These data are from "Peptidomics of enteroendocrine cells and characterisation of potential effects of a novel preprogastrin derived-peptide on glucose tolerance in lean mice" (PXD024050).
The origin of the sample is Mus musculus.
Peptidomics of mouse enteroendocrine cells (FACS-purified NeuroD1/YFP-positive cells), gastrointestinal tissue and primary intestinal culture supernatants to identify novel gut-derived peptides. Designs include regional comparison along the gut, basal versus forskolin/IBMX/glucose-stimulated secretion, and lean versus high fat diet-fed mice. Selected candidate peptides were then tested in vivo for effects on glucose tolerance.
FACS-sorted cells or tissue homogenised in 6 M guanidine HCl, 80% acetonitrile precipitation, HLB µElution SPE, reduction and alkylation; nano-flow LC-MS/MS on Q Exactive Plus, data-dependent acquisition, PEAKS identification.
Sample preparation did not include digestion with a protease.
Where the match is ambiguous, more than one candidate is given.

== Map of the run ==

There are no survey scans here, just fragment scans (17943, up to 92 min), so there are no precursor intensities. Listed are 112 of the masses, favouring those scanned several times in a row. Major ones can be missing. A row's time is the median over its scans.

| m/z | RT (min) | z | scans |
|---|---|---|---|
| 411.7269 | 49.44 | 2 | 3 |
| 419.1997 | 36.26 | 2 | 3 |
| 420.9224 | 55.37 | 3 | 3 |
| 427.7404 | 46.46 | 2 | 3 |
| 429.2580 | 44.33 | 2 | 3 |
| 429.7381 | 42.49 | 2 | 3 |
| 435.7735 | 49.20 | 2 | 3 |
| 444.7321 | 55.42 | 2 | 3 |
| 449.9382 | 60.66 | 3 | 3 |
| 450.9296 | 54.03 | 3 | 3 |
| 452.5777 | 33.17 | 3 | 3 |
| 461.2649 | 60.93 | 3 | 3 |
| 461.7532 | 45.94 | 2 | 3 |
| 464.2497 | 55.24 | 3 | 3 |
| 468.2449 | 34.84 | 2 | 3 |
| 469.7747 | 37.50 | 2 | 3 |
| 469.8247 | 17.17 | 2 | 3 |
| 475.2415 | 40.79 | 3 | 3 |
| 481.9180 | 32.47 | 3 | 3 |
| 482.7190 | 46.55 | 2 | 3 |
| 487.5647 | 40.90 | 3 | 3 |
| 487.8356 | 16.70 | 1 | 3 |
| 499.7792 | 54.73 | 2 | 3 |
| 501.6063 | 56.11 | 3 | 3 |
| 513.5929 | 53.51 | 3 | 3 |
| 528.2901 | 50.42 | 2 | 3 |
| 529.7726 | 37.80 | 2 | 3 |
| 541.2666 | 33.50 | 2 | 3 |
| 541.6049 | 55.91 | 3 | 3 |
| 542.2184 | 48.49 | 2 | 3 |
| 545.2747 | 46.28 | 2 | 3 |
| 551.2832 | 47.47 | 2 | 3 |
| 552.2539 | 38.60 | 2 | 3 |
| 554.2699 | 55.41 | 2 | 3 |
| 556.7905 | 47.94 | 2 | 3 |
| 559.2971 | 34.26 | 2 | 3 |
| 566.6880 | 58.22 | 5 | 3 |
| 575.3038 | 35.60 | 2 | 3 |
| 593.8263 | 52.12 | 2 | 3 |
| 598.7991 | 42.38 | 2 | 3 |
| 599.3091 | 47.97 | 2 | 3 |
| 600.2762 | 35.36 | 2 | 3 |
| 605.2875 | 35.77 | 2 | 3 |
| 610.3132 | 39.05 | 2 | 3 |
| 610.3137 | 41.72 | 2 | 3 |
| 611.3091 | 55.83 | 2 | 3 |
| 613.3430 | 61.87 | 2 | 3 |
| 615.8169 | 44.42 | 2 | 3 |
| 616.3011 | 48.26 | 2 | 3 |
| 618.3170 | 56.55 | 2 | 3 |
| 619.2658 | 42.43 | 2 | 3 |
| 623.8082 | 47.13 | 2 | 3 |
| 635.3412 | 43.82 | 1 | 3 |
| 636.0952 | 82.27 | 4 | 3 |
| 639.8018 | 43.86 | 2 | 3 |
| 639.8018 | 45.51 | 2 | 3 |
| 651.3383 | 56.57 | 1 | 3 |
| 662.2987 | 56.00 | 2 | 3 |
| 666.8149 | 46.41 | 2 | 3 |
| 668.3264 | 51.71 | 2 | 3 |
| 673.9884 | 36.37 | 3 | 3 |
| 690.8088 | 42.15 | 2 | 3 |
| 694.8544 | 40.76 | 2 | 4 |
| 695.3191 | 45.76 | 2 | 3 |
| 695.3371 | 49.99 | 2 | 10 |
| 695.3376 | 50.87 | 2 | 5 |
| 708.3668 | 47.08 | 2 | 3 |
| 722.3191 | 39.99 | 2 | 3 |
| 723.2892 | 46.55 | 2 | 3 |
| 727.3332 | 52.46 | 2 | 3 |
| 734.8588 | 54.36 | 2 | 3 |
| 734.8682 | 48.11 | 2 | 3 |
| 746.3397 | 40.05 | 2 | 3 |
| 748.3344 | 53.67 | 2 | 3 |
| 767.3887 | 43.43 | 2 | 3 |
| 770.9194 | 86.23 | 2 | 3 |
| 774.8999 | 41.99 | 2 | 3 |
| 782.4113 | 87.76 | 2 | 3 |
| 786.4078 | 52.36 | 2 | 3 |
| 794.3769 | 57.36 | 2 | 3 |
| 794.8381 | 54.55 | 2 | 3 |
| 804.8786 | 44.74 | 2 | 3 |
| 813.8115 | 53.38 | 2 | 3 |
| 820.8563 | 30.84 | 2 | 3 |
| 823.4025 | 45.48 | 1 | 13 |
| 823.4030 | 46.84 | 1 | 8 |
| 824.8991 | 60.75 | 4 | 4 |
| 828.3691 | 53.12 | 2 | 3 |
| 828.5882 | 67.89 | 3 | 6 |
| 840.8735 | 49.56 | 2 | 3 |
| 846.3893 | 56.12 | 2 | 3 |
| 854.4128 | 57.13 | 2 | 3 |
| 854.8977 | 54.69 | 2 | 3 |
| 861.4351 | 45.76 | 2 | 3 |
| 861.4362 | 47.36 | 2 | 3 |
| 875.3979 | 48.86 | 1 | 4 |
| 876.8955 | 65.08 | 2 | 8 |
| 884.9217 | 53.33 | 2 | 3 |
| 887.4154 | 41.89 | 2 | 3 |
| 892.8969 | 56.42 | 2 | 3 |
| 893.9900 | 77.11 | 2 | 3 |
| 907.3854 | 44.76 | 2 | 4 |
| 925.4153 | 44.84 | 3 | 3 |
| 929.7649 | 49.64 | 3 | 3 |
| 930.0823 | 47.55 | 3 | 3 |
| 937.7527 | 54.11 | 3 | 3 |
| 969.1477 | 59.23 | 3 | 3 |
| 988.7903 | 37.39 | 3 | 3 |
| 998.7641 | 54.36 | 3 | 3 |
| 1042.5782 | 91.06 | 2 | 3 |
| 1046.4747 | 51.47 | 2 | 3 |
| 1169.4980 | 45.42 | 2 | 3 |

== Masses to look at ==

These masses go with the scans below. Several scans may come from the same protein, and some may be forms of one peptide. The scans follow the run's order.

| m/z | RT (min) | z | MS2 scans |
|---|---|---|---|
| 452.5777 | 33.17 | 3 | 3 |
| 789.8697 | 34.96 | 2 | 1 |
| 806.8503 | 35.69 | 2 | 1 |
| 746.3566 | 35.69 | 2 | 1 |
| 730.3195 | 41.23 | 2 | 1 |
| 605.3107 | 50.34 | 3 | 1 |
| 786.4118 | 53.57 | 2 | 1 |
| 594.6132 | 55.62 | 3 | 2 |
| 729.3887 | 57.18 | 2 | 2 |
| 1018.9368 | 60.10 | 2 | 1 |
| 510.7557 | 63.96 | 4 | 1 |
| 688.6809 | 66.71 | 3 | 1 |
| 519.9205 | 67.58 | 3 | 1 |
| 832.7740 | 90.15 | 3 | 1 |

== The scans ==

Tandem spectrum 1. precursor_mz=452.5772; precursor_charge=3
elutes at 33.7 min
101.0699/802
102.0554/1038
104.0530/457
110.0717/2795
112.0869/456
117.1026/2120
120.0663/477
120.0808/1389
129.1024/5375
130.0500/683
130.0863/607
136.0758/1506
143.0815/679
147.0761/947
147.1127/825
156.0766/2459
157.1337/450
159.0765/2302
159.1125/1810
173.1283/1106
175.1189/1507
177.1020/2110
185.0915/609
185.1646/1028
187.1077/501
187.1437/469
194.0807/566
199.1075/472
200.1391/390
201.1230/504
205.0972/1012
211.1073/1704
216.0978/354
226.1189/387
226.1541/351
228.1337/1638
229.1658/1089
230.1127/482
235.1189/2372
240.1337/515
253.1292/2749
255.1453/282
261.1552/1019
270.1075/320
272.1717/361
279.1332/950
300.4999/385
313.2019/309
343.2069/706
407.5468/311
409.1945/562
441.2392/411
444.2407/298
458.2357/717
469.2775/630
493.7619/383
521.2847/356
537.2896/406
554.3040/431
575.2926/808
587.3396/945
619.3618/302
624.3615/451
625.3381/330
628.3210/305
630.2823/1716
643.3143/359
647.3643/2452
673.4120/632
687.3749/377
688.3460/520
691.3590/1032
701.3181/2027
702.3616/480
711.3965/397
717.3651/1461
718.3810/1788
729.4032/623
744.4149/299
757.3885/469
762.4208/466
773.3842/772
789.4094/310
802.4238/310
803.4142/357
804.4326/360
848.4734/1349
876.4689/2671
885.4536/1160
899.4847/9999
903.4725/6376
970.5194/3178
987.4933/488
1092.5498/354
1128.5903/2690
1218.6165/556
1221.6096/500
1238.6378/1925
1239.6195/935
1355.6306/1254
Best match: VQSAAPARPGPAPH - confident, 99%
Protein: Eukaryotic translation initiation factor 4 gamma 1 (Eif4g1, Q6NZJ6)
Fragment matches: y1 +H at 156.0766; y2 +P at 253.1292; y6 at 575.2926; y8 +AR at 802.4238; y9 +P at 899.4847; y10 +A at 970.5194; y11++ +A at 521.2847; y12 +S at 1128.5903; b2 +VQ at 228.1337; y2-H2O at 235.1189; y13-H2O at 1238.6378; y13-NH3 at 1239.6195; b2-NH3 at 211.1073; a2 at 200.1391; internal GPA at 226.1189; internal SAA at 230.1127; internal AAP at 240.1337; immonium Q at 101.0699; immonium H at 110.0717; immonium R-NH3 at 112.0869

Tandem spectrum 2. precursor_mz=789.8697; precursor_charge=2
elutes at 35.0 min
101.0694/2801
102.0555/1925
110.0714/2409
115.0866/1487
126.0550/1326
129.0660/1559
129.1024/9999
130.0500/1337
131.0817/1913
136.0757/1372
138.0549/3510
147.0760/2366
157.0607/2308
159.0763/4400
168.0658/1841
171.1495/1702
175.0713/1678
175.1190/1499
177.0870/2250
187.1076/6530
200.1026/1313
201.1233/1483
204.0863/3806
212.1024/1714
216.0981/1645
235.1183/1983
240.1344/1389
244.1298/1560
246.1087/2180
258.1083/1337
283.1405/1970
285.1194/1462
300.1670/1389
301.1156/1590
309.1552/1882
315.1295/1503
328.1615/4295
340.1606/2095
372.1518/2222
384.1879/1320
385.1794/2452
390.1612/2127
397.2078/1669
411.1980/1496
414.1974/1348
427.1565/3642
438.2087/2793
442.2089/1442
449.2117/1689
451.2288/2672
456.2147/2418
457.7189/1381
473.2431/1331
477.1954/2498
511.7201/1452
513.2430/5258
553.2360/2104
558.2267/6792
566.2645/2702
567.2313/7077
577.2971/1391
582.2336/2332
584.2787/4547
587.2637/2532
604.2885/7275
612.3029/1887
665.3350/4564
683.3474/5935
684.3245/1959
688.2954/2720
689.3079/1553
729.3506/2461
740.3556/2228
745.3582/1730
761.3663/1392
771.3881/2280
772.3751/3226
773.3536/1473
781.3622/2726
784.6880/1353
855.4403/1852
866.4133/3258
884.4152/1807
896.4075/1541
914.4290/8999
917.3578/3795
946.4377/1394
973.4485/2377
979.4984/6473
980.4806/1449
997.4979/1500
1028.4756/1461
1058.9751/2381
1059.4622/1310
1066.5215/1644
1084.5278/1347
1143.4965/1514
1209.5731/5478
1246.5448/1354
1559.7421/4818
Best match: AAGGAGAQVGGSISSGSSAS - confident, 99%
Protein: Prelamin-A/C (Lmna, P48678)
Fragment matches: y2 +AS at 177.0870; y7 at 582.2336; y11 at 896.4075; b3 +AAG at 200.1026; b5 +GA at 328.1615; b6 +G at 385.1794; b7 +A at 456.2147; b8 +Q at 584.2787; b9 +V at 683.3474; b10 +G at 740.3556; b12 +GS at 884.4152; b13 +I at 997.4979; b14 +S at 1084.5278; y2-H2O at 159.0763; y3-H2O at 246.1087; y5-H2O at 390.1612; y6-H2O at 477.1954; b7-H2O at 438.2087; b8-H2O at 566.2645; b9-H2O at 665.3350; b12-H2O at 866.4133; b13-H2O at 979.4984; b13-NH3 at 980.4806; b14-H2O at 1066.5215; a2 at 115.0866; a5 at 300.1670; parent-NH3++ at 781.3622; immonium Q at 101.0694

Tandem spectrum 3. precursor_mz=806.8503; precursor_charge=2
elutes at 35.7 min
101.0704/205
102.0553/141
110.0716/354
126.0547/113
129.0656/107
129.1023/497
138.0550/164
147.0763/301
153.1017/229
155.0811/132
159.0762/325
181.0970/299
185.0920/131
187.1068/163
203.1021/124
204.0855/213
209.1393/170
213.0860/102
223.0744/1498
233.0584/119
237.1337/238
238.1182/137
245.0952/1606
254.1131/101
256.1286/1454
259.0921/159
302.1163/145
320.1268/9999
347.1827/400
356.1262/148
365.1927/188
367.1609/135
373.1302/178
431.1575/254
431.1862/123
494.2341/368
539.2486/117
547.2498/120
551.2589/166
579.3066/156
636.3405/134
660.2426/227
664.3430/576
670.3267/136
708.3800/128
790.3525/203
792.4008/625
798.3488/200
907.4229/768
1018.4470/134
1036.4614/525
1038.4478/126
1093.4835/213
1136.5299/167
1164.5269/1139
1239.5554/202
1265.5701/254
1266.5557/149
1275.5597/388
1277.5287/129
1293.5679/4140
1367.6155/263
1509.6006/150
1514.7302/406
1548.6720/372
Best match: HVQEGLQDEGAEPM(+15.99)G - confident, 99%
Protein: Ezrin (Ezr, P26040)
Fragment matches: y2 +M(+15.99)G at 223.0744; y3 +P at 320.1268; b2 +HV at 237.1337; b3 +Q at 365.1927; b4 +E at 494.2341; b5 +G at 551.2589; b6 +L at 664.3430; b7 +Q at 792.4008; b8 +D at 907.4229; b9 +E at 1036.4614; b10 +G at 1093.4835; b10++ at 547.2498; b11 +A at 1164.5269; b12 +E at 1293.5679; y2-CH4SO at 159.0762; y3-CH4SO at 256.1286; y3-H2O at 302.1163; y4-H2O at 431.1575; b3-H2O at 347.1827; b9-H2O at 1018.4470; b12-H2O at 1275.5597; a2 at 209.1393; a11 at 1136.5299; a12 at 1265.5701; internal GA at 129.0656; internal PM(+15.99) at 245.0952; immonium Q at 101.0704; immonium E at 102.0553; immonium H at 110.0716

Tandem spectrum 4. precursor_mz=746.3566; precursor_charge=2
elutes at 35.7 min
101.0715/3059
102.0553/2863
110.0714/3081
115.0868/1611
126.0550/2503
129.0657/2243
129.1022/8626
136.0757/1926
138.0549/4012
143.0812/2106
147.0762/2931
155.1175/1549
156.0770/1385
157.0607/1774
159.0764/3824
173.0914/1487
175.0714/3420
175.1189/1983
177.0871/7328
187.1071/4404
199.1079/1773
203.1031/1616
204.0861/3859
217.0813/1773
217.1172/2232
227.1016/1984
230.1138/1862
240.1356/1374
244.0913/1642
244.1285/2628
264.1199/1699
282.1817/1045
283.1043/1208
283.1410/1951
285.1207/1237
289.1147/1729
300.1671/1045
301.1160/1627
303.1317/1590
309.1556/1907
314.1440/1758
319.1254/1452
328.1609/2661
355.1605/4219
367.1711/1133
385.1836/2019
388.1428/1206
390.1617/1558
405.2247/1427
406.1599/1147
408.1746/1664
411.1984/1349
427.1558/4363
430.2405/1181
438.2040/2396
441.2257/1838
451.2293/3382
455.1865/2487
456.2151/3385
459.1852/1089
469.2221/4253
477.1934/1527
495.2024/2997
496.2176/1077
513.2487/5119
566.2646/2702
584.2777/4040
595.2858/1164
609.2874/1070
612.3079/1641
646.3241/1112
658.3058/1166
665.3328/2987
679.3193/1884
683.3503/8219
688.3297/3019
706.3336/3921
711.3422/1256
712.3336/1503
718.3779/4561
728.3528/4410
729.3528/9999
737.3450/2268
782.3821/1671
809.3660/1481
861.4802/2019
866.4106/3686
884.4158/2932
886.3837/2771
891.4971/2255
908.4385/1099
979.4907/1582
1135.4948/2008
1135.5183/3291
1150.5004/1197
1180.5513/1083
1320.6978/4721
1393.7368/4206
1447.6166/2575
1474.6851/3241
Against scan 2, this peptide measures about 87.03 Da lighter. Recurring here: that scan's b5, b6, b7, b8, b9 and b12. Moved by the same mass: scan 2's y7 to 495.2024 (y6 here), y11 to 809.3660 (y10 here).
Best match: AAGGAGAQVGGSISSGSSA - confident, 99%
Protein: Prelamin-A/C (Lmna, P48678)
Fragment matches: y2 +SA at 177.0871; y3 +S at 264.1199; y5 +SG at 408.1746; y6 +S at 495.2024; y10 at 809.3660; y11 +V at 908.4385; b2 +AA at 143.0812; b5 +GGA at 328.1609; b6 +G at 385.1836; b7 +A at 456.2151; b8 +Q at 584.2777; b9 +V at 683.3503; b12 +GGS at 884.4158; y2-H2O at 159.0764; y4-H2O at 303.1317; y5-H2O at 390.1617; y6-H2O at 477.1934; b6-H2O at 367.1711; b7-H2O at 438.2040; b8-H2O at 566.2646; b9-H2O at 665.3328; b12-H2O at 866.4106; b13-H2O at 979.4907; a2 at 115.0868; a5 at 300.1671; parent-H2O++ at 737.3450; internal SSGS at 319.1254; immonium Q at 101.0715

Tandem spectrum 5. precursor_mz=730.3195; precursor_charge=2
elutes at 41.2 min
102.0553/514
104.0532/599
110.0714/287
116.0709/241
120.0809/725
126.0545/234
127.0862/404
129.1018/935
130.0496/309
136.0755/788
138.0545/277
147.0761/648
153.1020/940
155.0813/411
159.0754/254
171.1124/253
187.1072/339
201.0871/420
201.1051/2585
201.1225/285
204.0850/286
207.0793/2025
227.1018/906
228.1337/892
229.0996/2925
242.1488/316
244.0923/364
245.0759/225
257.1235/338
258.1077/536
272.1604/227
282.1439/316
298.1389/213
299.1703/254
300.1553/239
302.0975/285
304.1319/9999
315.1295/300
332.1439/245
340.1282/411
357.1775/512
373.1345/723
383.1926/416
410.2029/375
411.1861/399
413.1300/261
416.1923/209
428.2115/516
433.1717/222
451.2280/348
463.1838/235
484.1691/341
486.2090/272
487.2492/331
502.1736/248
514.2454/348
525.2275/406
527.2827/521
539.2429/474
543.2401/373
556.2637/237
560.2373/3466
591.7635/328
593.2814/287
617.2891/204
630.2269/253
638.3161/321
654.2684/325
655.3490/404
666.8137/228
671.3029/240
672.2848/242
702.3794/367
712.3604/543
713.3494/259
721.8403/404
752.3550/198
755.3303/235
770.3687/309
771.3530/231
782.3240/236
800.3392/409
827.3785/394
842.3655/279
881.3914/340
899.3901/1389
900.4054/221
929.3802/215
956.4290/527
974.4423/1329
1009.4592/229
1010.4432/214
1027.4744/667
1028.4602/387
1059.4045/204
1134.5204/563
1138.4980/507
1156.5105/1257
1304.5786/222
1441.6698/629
Best match: VQEGLQDEGAEPMG - confident, 99%
Protein: Ezrin (Ezr, P26040)
Fragment matches: y2 +MG at 207.0793; y3 +P at 304.1319; y4 +E at 433.1717; b2 +VQ at 228.1337; b3 +E at 357.1775; b5 +GL at 527.2827; b6 +Q at 655.3490; b7 +D at 770.3687; b9 +EG at 956.4290; b10 +A at 1027.4744; b11 +E at 1156.5105; b6-NH3 at 638.3161; b7-H2O at 752.3550; b8-H2O at 881.3914; b10-H2O at 1009.4592; b10-NH3 at 1010.4432; b11-H2O at 1138.4980; internal EGA at 258.1077; internal EGL-H2O at 282.1439; internal AEP at 298.1389; internal GLQ at 299.1703; internal EGL at 300.1553; internal DEG at 302.0975; internal QEG at 315.1295; internal QDE at 373.1345; internal QEGL at 428.2115; immonium E at 102.0553; immonium M at 104.0532

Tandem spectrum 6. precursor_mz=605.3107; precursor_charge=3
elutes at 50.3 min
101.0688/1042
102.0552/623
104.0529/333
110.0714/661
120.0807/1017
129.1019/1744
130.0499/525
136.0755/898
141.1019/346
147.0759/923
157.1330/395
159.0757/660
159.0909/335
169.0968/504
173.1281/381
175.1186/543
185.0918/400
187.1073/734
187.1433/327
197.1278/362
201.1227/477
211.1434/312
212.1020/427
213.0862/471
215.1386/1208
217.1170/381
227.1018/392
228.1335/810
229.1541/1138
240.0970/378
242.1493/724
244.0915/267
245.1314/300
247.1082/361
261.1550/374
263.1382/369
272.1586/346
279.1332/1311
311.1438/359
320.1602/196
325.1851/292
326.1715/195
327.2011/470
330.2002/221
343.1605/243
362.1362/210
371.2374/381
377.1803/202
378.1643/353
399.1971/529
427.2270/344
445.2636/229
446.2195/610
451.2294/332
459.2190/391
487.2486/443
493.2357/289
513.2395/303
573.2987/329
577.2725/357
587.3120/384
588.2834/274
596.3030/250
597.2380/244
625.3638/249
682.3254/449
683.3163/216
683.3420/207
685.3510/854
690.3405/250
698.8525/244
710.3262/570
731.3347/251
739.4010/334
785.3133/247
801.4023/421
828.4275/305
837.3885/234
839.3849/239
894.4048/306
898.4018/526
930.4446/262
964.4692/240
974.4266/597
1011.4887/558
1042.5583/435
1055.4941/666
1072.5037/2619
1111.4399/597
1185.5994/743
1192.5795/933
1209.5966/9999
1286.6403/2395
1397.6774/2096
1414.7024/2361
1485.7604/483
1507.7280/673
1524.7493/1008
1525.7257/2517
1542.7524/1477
Best match: SALQQTLPAENTDNRR - confident, 99%
Protein: Eukaryotic translation initiation factor 4 gamma 1 (Eif4g1, Q6NZJ6)
Fragment matches: y1 +R at 175.1186; y3 +NR at 445.2636; y9 at 1072.5037; y10 +L at 1185.5994; y11 +T at 1286.6403; y12 +Q at 1414.7024; y13 +Q at 1542.7524; y14++ +L at 828.4275; b2 +SA at 159.0757; b3 +L at 272.1586; y9-NH3 at 1055.4941; y12-NH3 at 1397.6774; y12-H2O++ at 698.8525; y13-H2O at 1524.7493; y13-NH3 at 1525.7257; immonium E at 102.0552

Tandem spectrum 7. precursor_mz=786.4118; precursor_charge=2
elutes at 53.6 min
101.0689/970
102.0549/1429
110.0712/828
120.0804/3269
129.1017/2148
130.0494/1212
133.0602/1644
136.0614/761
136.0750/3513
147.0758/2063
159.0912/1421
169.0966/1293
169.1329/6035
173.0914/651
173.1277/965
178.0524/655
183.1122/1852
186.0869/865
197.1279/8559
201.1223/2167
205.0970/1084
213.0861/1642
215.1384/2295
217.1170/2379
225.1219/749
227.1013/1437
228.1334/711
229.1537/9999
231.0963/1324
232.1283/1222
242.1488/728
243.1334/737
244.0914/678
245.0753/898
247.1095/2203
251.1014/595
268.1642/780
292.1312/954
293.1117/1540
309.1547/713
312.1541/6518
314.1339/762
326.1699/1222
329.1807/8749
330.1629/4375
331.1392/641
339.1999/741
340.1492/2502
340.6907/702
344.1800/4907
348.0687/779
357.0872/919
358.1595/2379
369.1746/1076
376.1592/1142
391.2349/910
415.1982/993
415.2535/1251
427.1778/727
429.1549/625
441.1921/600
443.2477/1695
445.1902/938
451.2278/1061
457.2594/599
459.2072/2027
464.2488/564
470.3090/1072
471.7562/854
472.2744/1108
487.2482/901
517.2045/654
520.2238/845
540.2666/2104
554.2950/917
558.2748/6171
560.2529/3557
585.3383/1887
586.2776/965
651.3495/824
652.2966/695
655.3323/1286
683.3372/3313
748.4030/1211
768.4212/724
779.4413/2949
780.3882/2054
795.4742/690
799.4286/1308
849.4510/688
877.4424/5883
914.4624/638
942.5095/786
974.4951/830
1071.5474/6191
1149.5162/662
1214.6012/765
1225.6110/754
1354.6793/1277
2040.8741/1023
Best match: TAPPPPPPPVYEPVN - fairly confident, 90%
Protein: Ezrin (Ezr, P26040)
Fragment matches: y1 +N at 133.0602; y2 +V at 232.1283; y3 +P at 329.1807; y8 at 914.4624; b2 +TA at 173.0914; b5 +PPP at 464.2488; y3-NH3 at 312.1541; y4-NH3 at 441.1921; b12-H2O at 1225.6110; a3 at 242.1488; immonium E at 102.0549; immonium Y at 136.0750

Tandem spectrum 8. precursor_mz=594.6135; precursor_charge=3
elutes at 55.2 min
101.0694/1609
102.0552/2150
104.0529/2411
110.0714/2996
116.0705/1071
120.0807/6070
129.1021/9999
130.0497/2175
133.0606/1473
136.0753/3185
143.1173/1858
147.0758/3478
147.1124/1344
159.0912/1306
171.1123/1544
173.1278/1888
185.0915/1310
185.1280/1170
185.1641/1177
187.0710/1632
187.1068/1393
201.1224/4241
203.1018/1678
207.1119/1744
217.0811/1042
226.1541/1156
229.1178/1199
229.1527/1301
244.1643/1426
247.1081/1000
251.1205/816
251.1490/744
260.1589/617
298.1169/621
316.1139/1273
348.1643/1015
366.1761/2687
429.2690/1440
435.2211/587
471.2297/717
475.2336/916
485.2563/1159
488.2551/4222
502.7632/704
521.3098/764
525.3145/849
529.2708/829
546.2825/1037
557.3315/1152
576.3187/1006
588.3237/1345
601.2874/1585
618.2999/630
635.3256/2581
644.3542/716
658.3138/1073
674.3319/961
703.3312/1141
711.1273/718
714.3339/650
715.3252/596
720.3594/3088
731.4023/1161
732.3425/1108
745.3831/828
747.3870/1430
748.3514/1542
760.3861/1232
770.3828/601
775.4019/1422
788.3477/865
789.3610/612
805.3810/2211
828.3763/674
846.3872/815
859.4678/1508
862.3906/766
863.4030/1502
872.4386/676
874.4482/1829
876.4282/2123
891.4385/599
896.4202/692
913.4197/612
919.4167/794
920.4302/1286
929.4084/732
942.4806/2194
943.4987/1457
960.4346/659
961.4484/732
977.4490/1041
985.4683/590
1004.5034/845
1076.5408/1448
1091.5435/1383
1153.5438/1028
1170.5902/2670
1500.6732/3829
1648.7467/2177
Best match: EFNHYSKAFSQHSSL - fairly confident, 90%
Protein: Zinc finger protein 950 (Zfp950, A0A0U1RQ46)
Fragment matches: y6 at 658.3138; y7 +F at 805.3810; y8 +A at 876.4282; y9 +K at 1004.5034; y9++ at 502.7632; y10 +S at 1091.5435; y10++ at 546.2825; b8 at 977.4490; y2-H2O at 201.1224; y7-NH3 at 788.3477; b8-NH3 at 960.4346; a1 at 102.0552; immonium Q at 101.0694; immonium H at 110.0714; immonium F at 120.0807; immonium Y at 136.0753

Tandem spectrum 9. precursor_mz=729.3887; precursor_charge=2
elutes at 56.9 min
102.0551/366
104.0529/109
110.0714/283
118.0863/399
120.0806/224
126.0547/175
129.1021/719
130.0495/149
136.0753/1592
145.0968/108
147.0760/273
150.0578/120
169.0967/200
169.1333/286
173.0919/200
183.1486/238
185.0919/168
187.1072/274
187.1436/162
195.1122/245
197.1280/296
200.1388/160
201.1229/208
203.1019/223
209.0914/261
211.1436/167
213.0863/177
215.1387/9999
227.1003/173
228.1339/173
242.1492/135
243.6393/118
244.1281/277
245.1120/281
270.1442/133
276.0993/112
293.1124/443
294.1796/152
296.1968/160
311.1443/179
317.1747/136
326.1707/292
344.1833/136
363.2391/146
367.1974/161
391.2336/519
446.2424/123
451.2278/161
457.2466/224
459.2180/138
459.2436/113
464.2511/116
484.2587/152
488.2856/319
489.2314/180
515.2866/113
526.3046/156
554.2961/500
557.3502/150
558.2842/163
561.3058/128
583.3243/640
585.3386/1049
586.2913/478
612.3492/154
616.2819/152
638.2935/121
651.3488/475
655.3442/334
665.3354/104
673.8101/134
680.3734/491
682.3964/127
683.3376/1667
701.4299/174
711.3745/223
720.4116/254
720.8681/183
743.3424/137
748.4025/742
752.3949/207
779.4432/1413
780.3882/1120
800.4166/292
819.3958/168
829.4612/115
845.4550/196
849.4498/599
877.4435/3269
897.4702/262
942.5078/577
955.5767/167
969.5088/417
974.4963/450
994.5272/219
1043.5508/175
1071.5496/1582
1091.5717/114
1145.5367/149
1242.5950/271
Against scan 7, the neutral mass is about 114.05 Da lighter. Shared peaks include that scan's b2 and b5. Moved by the same mass: that scan's y2 to 118.0863 (y1 here), y3 to 215.1387 (y2 here), y8 to 800.4166 (y7 here).
Best match: TAPPPPPPPVYEPV - confident, 99%
Protein: Ezrin (Ezr, P26040)
Fragment matches: y1 +V at 118.0863; y2 +P at 215.1387; y3 +E at 344.1833; y7 at 800.4166; y8 +P at 897.4702; y9 +P at 994.5272; y10 +P at 1091.5717; b2 +TA at 173.0919; b3 +P at 270.1442; b4 +P at 367.1974; b5 +P at 464.2511; b6 +P at 561.3058; y2-H2O at 197.1280; y3-H2O at 326.1707; y4-H2O at 489.2314; b5-H2O at 446.2424; a2 at 145.0968; a3 at 242.1492; parent-NH3++ at 720.8681; internal PPV at 294.1796; internal PPPV at 391.2336; internal PPVY at 457.2466; internal PPPPV at 488.2856; internal PPPVY at 554.2961; internal PPPPPP at 583.3243; internal PPPPPV at 585.3386; internal PPPPVY at 651.3488; internal PPPVYE at 683.3376; immonium E at 102.0551; immonium Y at 136.0753

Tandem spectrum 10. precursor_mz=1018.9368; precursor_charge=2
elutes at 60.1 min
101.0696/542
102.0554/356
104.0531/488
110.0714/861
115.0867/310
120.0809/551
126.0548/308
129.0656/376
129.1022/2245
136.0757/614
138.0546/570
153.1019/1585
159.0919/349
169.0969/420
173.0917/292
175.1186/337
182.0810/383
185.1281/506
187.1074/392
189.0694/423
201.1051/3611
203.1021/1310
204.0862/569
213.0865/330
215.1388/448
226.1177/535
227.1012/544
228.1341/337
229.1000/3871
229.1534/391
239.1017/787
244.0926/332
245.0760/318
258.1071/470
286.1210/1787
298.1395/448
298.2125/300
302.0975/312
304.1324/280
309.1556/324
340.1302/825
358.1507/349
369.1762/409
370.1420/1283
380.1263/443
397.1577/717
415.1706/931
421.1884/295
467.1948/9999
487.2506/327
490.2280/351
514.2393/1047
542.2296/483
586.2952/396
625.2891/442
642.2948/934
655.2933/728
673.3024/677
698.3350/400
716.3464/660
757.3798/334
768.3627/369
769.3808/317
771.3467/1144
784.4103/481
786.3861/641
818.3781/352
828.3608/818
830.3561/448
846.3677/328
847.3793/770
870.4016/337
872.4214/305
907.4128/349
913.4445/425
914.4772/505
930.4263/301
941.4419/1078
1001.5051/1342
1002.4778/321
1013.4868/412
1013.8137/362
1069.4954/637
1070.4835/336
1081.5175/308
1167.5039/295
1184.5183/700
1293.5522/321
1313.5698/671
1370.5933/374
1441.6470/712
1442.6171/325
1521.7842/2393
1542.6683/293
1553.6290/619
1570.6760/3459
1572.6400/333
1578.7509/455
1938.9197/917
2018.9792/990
Best match: NYHVQEGLQDEGAEPMGY - confident, 99%
Protein: Ezrin (Ezr, P26040)
Fragment matches: y1 +Y at 182.0810; y2 +G at 239.1017; y3 +M at 370.1420; y4 +P at 467.1948; b3 +NYH at 415.1706; b4 +V at 514.2393; b5 +Q at 642.2948; b6 +E at 771.3467; b7 +G at 828.3608; b8 +L at 941.4419; b9 +Q at 1069.4954; b10 +D at 1184.5183; b11 +E at 1313.5698; b12 +G at 1370.5933; b14 +AE at 1570.6760; b3-H2O at 397.1577; b10-NH3 at 1167.5039; b14-NH3 at 1553.6290; a8 at 913.4445; a14 at 1542.6683; internal EGA at 258.1071; internal PMG at 286.1210; internal AEP at 298.1395; internal DEG at 302.0975; immonium Q at 101.0696; immonium E at 102.0554; immonium M at 104.0531; immonium H at 110.0714; immonium Y at 136.0757

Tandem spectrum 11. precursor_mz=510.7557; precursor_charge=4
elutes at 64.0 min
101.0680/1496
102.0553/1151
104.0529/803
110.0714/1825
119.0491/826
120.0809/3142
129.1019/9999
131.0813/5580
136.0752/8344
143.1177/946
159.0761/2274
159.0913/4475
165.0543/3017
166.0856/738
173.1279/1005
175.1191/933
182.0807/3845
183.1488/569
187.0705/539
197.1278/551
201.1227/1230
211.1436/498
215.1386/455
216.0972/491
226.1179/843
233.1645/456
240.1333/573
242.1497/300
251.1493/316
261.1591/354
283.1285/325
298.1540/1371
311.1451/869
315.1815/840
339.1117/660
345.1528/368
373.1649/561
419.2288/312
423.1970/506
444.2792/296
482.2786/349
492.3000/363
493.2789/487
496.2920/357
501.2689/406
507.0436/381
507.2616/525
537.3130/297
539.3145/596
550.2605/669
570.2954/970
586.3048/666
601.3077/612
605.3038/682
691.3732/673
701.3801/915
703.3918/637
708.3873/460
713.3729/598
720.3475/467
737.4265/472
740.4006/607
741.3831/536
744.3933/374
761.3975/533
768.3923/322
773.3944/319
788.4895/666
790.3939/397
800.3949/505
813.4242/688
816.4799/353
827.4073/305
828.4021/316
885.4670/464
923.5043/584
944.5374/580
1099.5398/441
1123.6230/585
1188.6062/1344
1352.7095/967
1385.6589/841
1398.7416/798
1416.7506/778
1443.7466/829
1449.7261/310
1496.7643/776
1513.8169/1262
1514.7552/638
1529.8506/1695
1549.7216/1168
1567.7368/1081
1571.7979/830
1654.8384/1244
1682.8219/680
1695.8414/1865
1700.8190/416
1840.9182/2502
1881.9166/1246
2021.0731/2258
Best match: SAWKQMGEQRKLQEGTY - confident, 99%
Protein: Purine nucleoside phosphorylase (Pnp2, Q9D8C9)
Fragment matches: y1 +Y at 182.0807; y2 +T at 283.1285; y12++ at 720.3475; y13 +Q at 1567.7368; y14 +K at 1695.8414; y15 +W at 1881.9166; b2 +SA at 159.0761; b3 +W at 345.1528; b5 +KQ at 601.3077; b12 at 1443.7466; b13 +Q at 1571.7979; y13-H2O at 1549.7216; b12-H2O++ at 713.3729; b14-H2O at 1682.8219; b16-H2O at 1840.9182; a2 at 131.0813; immonium E at 102.0553; immonium M at 104.0529; immonium Y at 136.0752; immonium W at 159.0913

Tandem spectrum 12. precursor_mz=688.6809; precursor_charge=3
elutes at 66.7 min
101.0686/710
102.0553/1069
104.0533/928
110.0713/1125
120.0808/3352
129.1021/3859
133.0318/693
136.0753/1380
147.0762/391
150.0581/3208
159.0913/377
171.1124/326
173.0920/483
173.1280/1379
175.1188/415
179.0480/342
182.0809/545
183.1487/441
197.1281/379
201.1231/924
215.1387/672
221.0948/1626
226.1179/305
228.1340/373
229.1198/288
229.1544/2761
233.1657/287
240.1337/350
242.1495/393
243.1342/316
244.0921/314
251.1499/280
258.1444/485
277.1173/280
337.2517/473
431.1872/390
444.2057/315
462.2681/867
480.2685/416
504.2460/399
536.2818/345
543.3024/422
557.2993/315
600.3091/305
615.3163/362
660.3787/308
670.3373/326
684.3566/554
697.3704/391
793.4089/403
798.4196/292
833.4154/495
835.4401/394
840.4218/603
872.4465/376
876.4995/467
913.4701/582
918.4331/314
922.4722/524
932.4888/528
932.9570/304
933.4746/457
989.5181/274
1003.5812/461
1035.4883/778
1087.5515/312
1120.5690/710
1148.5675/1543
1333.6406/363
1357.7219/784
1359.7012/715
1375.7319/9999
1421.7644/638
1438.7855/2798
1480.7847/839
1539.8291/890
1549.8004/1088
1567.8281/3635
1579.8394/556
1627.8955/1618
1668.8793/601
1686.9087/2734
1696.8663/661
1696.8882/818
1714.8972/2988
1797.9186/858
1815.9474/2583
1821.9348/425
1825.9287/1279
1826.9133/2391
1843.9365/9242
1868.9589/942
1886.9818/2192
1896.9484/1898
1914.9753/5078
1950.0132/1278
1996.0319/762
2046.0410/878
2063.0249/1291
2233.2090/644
Best match: QIRQGNTKQRIDEFEAM - confident, 99%
Protein: Ezrin (Ezr, P26040) (or a close relative)
Fragment matches: y1 +M at 150.0581; y2 +A at 221.0948; b2 +QI at 242.1495; b6 at 697.3704; b7 +T at 798.4196; b12 at 1438.7855; b13 +E at 1567.8281; b14 +F at 1714.8972; b15 +E at 1843.9365; b15++ at 922.4722; b16 +A at 1914.9753; b12-NH3 at 1421.7644; b14-H2O at 1696.8882; b15-H2O at 1825.9287; b15-NH3 at 1826.9133; b15-H2O++ at 913.4701; b16-H2O at 1896.9484; a13 at 1539.8291; a14 at 1686.9087; a15 at 1815.9474; a16 at 1886.9818; immonium E at 102.0553; immonium M at 104.0533; immonium F at 120.0808

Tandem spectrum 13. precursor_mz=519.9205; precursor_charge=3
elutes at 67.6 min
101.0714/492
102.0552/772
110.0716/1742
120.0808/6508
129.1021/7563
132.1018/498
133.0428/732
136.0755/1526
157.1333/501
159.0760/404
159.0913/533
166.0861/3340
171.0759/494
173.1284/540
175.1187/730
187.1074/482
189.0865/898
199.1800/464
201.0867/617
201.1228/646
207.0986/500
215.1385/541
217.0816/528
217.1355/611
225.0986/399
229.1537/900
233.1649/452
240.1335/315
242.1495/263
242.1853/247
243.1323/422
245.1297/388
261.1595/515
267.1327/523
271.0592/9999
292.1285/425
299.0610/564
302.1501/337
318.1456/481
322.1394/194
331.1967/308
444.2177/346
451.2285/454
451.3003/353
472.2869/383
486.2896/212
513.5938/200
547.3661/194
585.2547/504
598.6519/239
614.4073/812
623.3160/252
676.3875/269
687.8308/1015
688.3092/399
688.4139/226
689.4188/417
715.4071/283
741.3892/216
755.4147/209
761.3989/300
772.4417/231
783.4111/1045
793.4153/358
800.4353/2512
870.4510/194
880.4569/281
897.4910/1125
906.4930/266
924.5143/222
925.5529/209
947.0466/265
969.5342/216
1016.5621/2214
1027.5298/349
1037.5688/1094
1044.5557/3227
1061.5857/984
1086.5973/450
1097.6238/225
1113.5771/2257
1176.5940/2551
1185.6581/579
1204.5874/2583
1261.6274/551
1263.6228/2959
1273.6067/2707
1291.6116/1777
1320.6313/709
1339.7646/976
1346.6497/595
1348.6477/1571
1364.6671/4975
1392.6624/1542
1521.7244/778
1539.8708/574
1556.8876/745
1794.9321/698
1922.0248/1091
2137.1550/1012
Best match: ATRDRTVPFC(+57.02)STF - confident, 99%
Protein: Transketolase (Tkt, P40142)
Fragment matches: y1 +F at 166.0861; y2 +T at 267.1327; b4 at 444.2177; b7 +RTV at 800.4353; b8 +P at 897.4910; b9 +F at 1044.5557; b10 +C(+57.02) at 1204.5874; b11 +S at 1291.6116; b12 +T at 1392.6624; b7-NH3 at 783.4111; b8-NH3 at 880.4569; b9-NH3 at 1027.5298; b11-H2O at 1273.6067; b12-H2O++ at 687.8308; a7 at 772.4417; a9 at 1016.5621; a10 at 1176.5940; a11 at 1263.6228; a12 at 1364.6671; immonium F at 120.0808; immonium C(cam) at 133.0428

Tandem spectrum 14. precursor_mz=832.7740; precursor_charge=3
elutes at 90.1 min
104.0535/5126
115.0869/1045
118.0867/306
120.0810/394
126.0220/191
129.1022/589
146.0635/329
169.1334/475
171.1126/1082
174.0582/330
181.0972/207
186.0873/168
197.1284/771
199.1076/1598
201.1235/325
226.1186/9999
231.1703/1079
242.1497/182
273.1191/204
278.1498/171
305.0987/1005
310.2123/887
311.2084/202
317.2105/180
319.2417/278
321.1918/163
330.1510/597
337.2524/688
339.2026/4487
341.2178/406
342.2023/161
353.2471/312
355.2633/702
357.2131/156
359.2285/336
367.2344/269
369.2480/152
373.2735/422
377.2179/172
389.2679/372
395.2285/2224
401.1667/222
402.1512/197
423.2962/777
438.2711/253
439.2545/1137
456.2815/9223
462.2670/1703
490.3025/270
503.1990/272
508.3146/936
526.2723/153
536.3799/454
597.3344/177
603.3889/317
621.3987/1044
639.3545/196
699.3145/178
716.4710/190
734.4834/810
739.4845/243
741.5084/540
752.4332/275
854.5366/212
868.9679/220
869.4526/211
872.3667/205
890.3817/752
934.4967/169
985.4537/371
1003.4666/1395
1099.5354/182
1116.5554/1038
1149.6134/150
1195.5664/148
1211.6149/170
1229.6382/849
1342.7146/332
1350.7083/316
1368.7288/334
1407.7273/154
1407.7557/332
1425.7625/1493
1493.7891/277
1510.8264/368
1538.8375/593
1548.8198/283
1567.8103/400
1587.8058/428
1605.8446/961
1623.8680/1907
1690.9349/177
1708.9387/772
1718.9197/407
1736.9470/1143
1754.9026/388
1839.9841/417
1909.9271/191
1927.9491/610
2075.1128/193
Best match: (+42.01)-MMPTPVILLKEGTDSSQGIPQLV - fairly confident, 90%
Protein: T-complex protein 1 subunit eta (Cct7, P80313)
Fragment matches: y1 +V at 118.0867; y2 +L at 231.1703; y3 +Q at 359.2285; y4 +P at 456.2815; b1 +(+42.01)-M at 174.0582; b2 +M at 305.0987; b3 +P at 402.1512; b4 +T at 503.1990; b6 +PV at 699.3145; b18 at 1927.9491; y3-H2O at 341.2178; y3-NH3 at 342.2023; y4-H2O at 438.2711; y4-NH3 at 439.2545; b11-H2O++ at 639.3545; b18-H2O at 1909.9271; a1 at 146.0635; internal SQG at 273.1191; internal PVI at 310.2123; internal MPT at 330.1510; internal IPQ at 339.2026; internal PTPV at 395.2285; internal PVIL at 423.2962; internal PTPVI at 508.3146; internal PVILL at 536.3799; internal PTPVIL at 621.3987; immonium M at 104.0535

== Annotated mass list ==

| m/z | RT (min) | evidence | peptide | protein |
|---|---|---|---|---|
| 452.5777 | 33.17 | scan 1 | VQSAAPARPGPAPH | Eif4g1 |
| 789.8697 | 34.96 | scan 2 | AAGGAGAQVGGSISSGSSAS | Lmna |
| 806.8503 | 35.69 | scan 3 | HVQEGLQDEGAEPM(+15.99)G | Ezr |
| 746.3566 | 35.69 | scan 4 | AAGGAGAQVGGSISSGSSA | Lmna |
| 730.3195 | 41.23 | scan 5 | VQEGLQDEGAEPMG | Ezr |
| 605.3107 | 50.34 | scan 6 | SALQQTLPAENTDNRR | Eif4g1 |
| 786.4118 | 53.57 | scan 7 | TAPPPPPPPVYEPVN | Ezr |
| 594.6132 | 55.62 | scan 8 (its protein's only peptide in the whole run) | EFNHYSKAFSQHSSL | Zfp950 (rests on one peptide) |
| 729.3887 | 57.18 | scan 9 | TAPPPPPPPVYEPV | Ezr |
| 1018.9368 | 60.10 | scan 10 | NYHVQEGLQDEGAEPMGY | Ezr |
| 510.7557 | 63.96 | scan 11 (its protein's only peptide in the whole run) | SAWKQMGEQRKLQEGTY | Pnp2 (rests on one peptide) |
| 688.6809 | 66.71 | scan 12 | QIRQGNTKQRIDEFEAM | Ezr (or a close relative) |
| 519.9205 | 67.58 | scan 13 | ATRDRTVPFC(+57.02)STF | Tkt |
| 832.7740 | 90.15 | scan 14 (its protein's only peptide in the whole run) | (+42.01)-MMPTPVILLKEGTDSSQGIPQLV | Cct7 (rests on one peptide) |

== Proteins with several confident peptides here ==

- Scans 1 and 6: 2 peptides of Eukaryotic translation initiation factor 4 gamma 1 (Eif4g1, Q6NZJ6). These scans cover residues 73-86 and 1126-1141 of its 1600 residues.
- Scans 2 and 4: 2 peptides of Prelamin-A/C (Lmna, P48678). These scans cover residues 600-619 of its 665 residues.
- Scans 3, 5, 7, 9, 10 and 12: 6 peptides of Ezrin (Ezr, P26040). These scans cover residues 468-499 and 570-586 of its 586 residues. 1 of the peptides could also come from a close relative.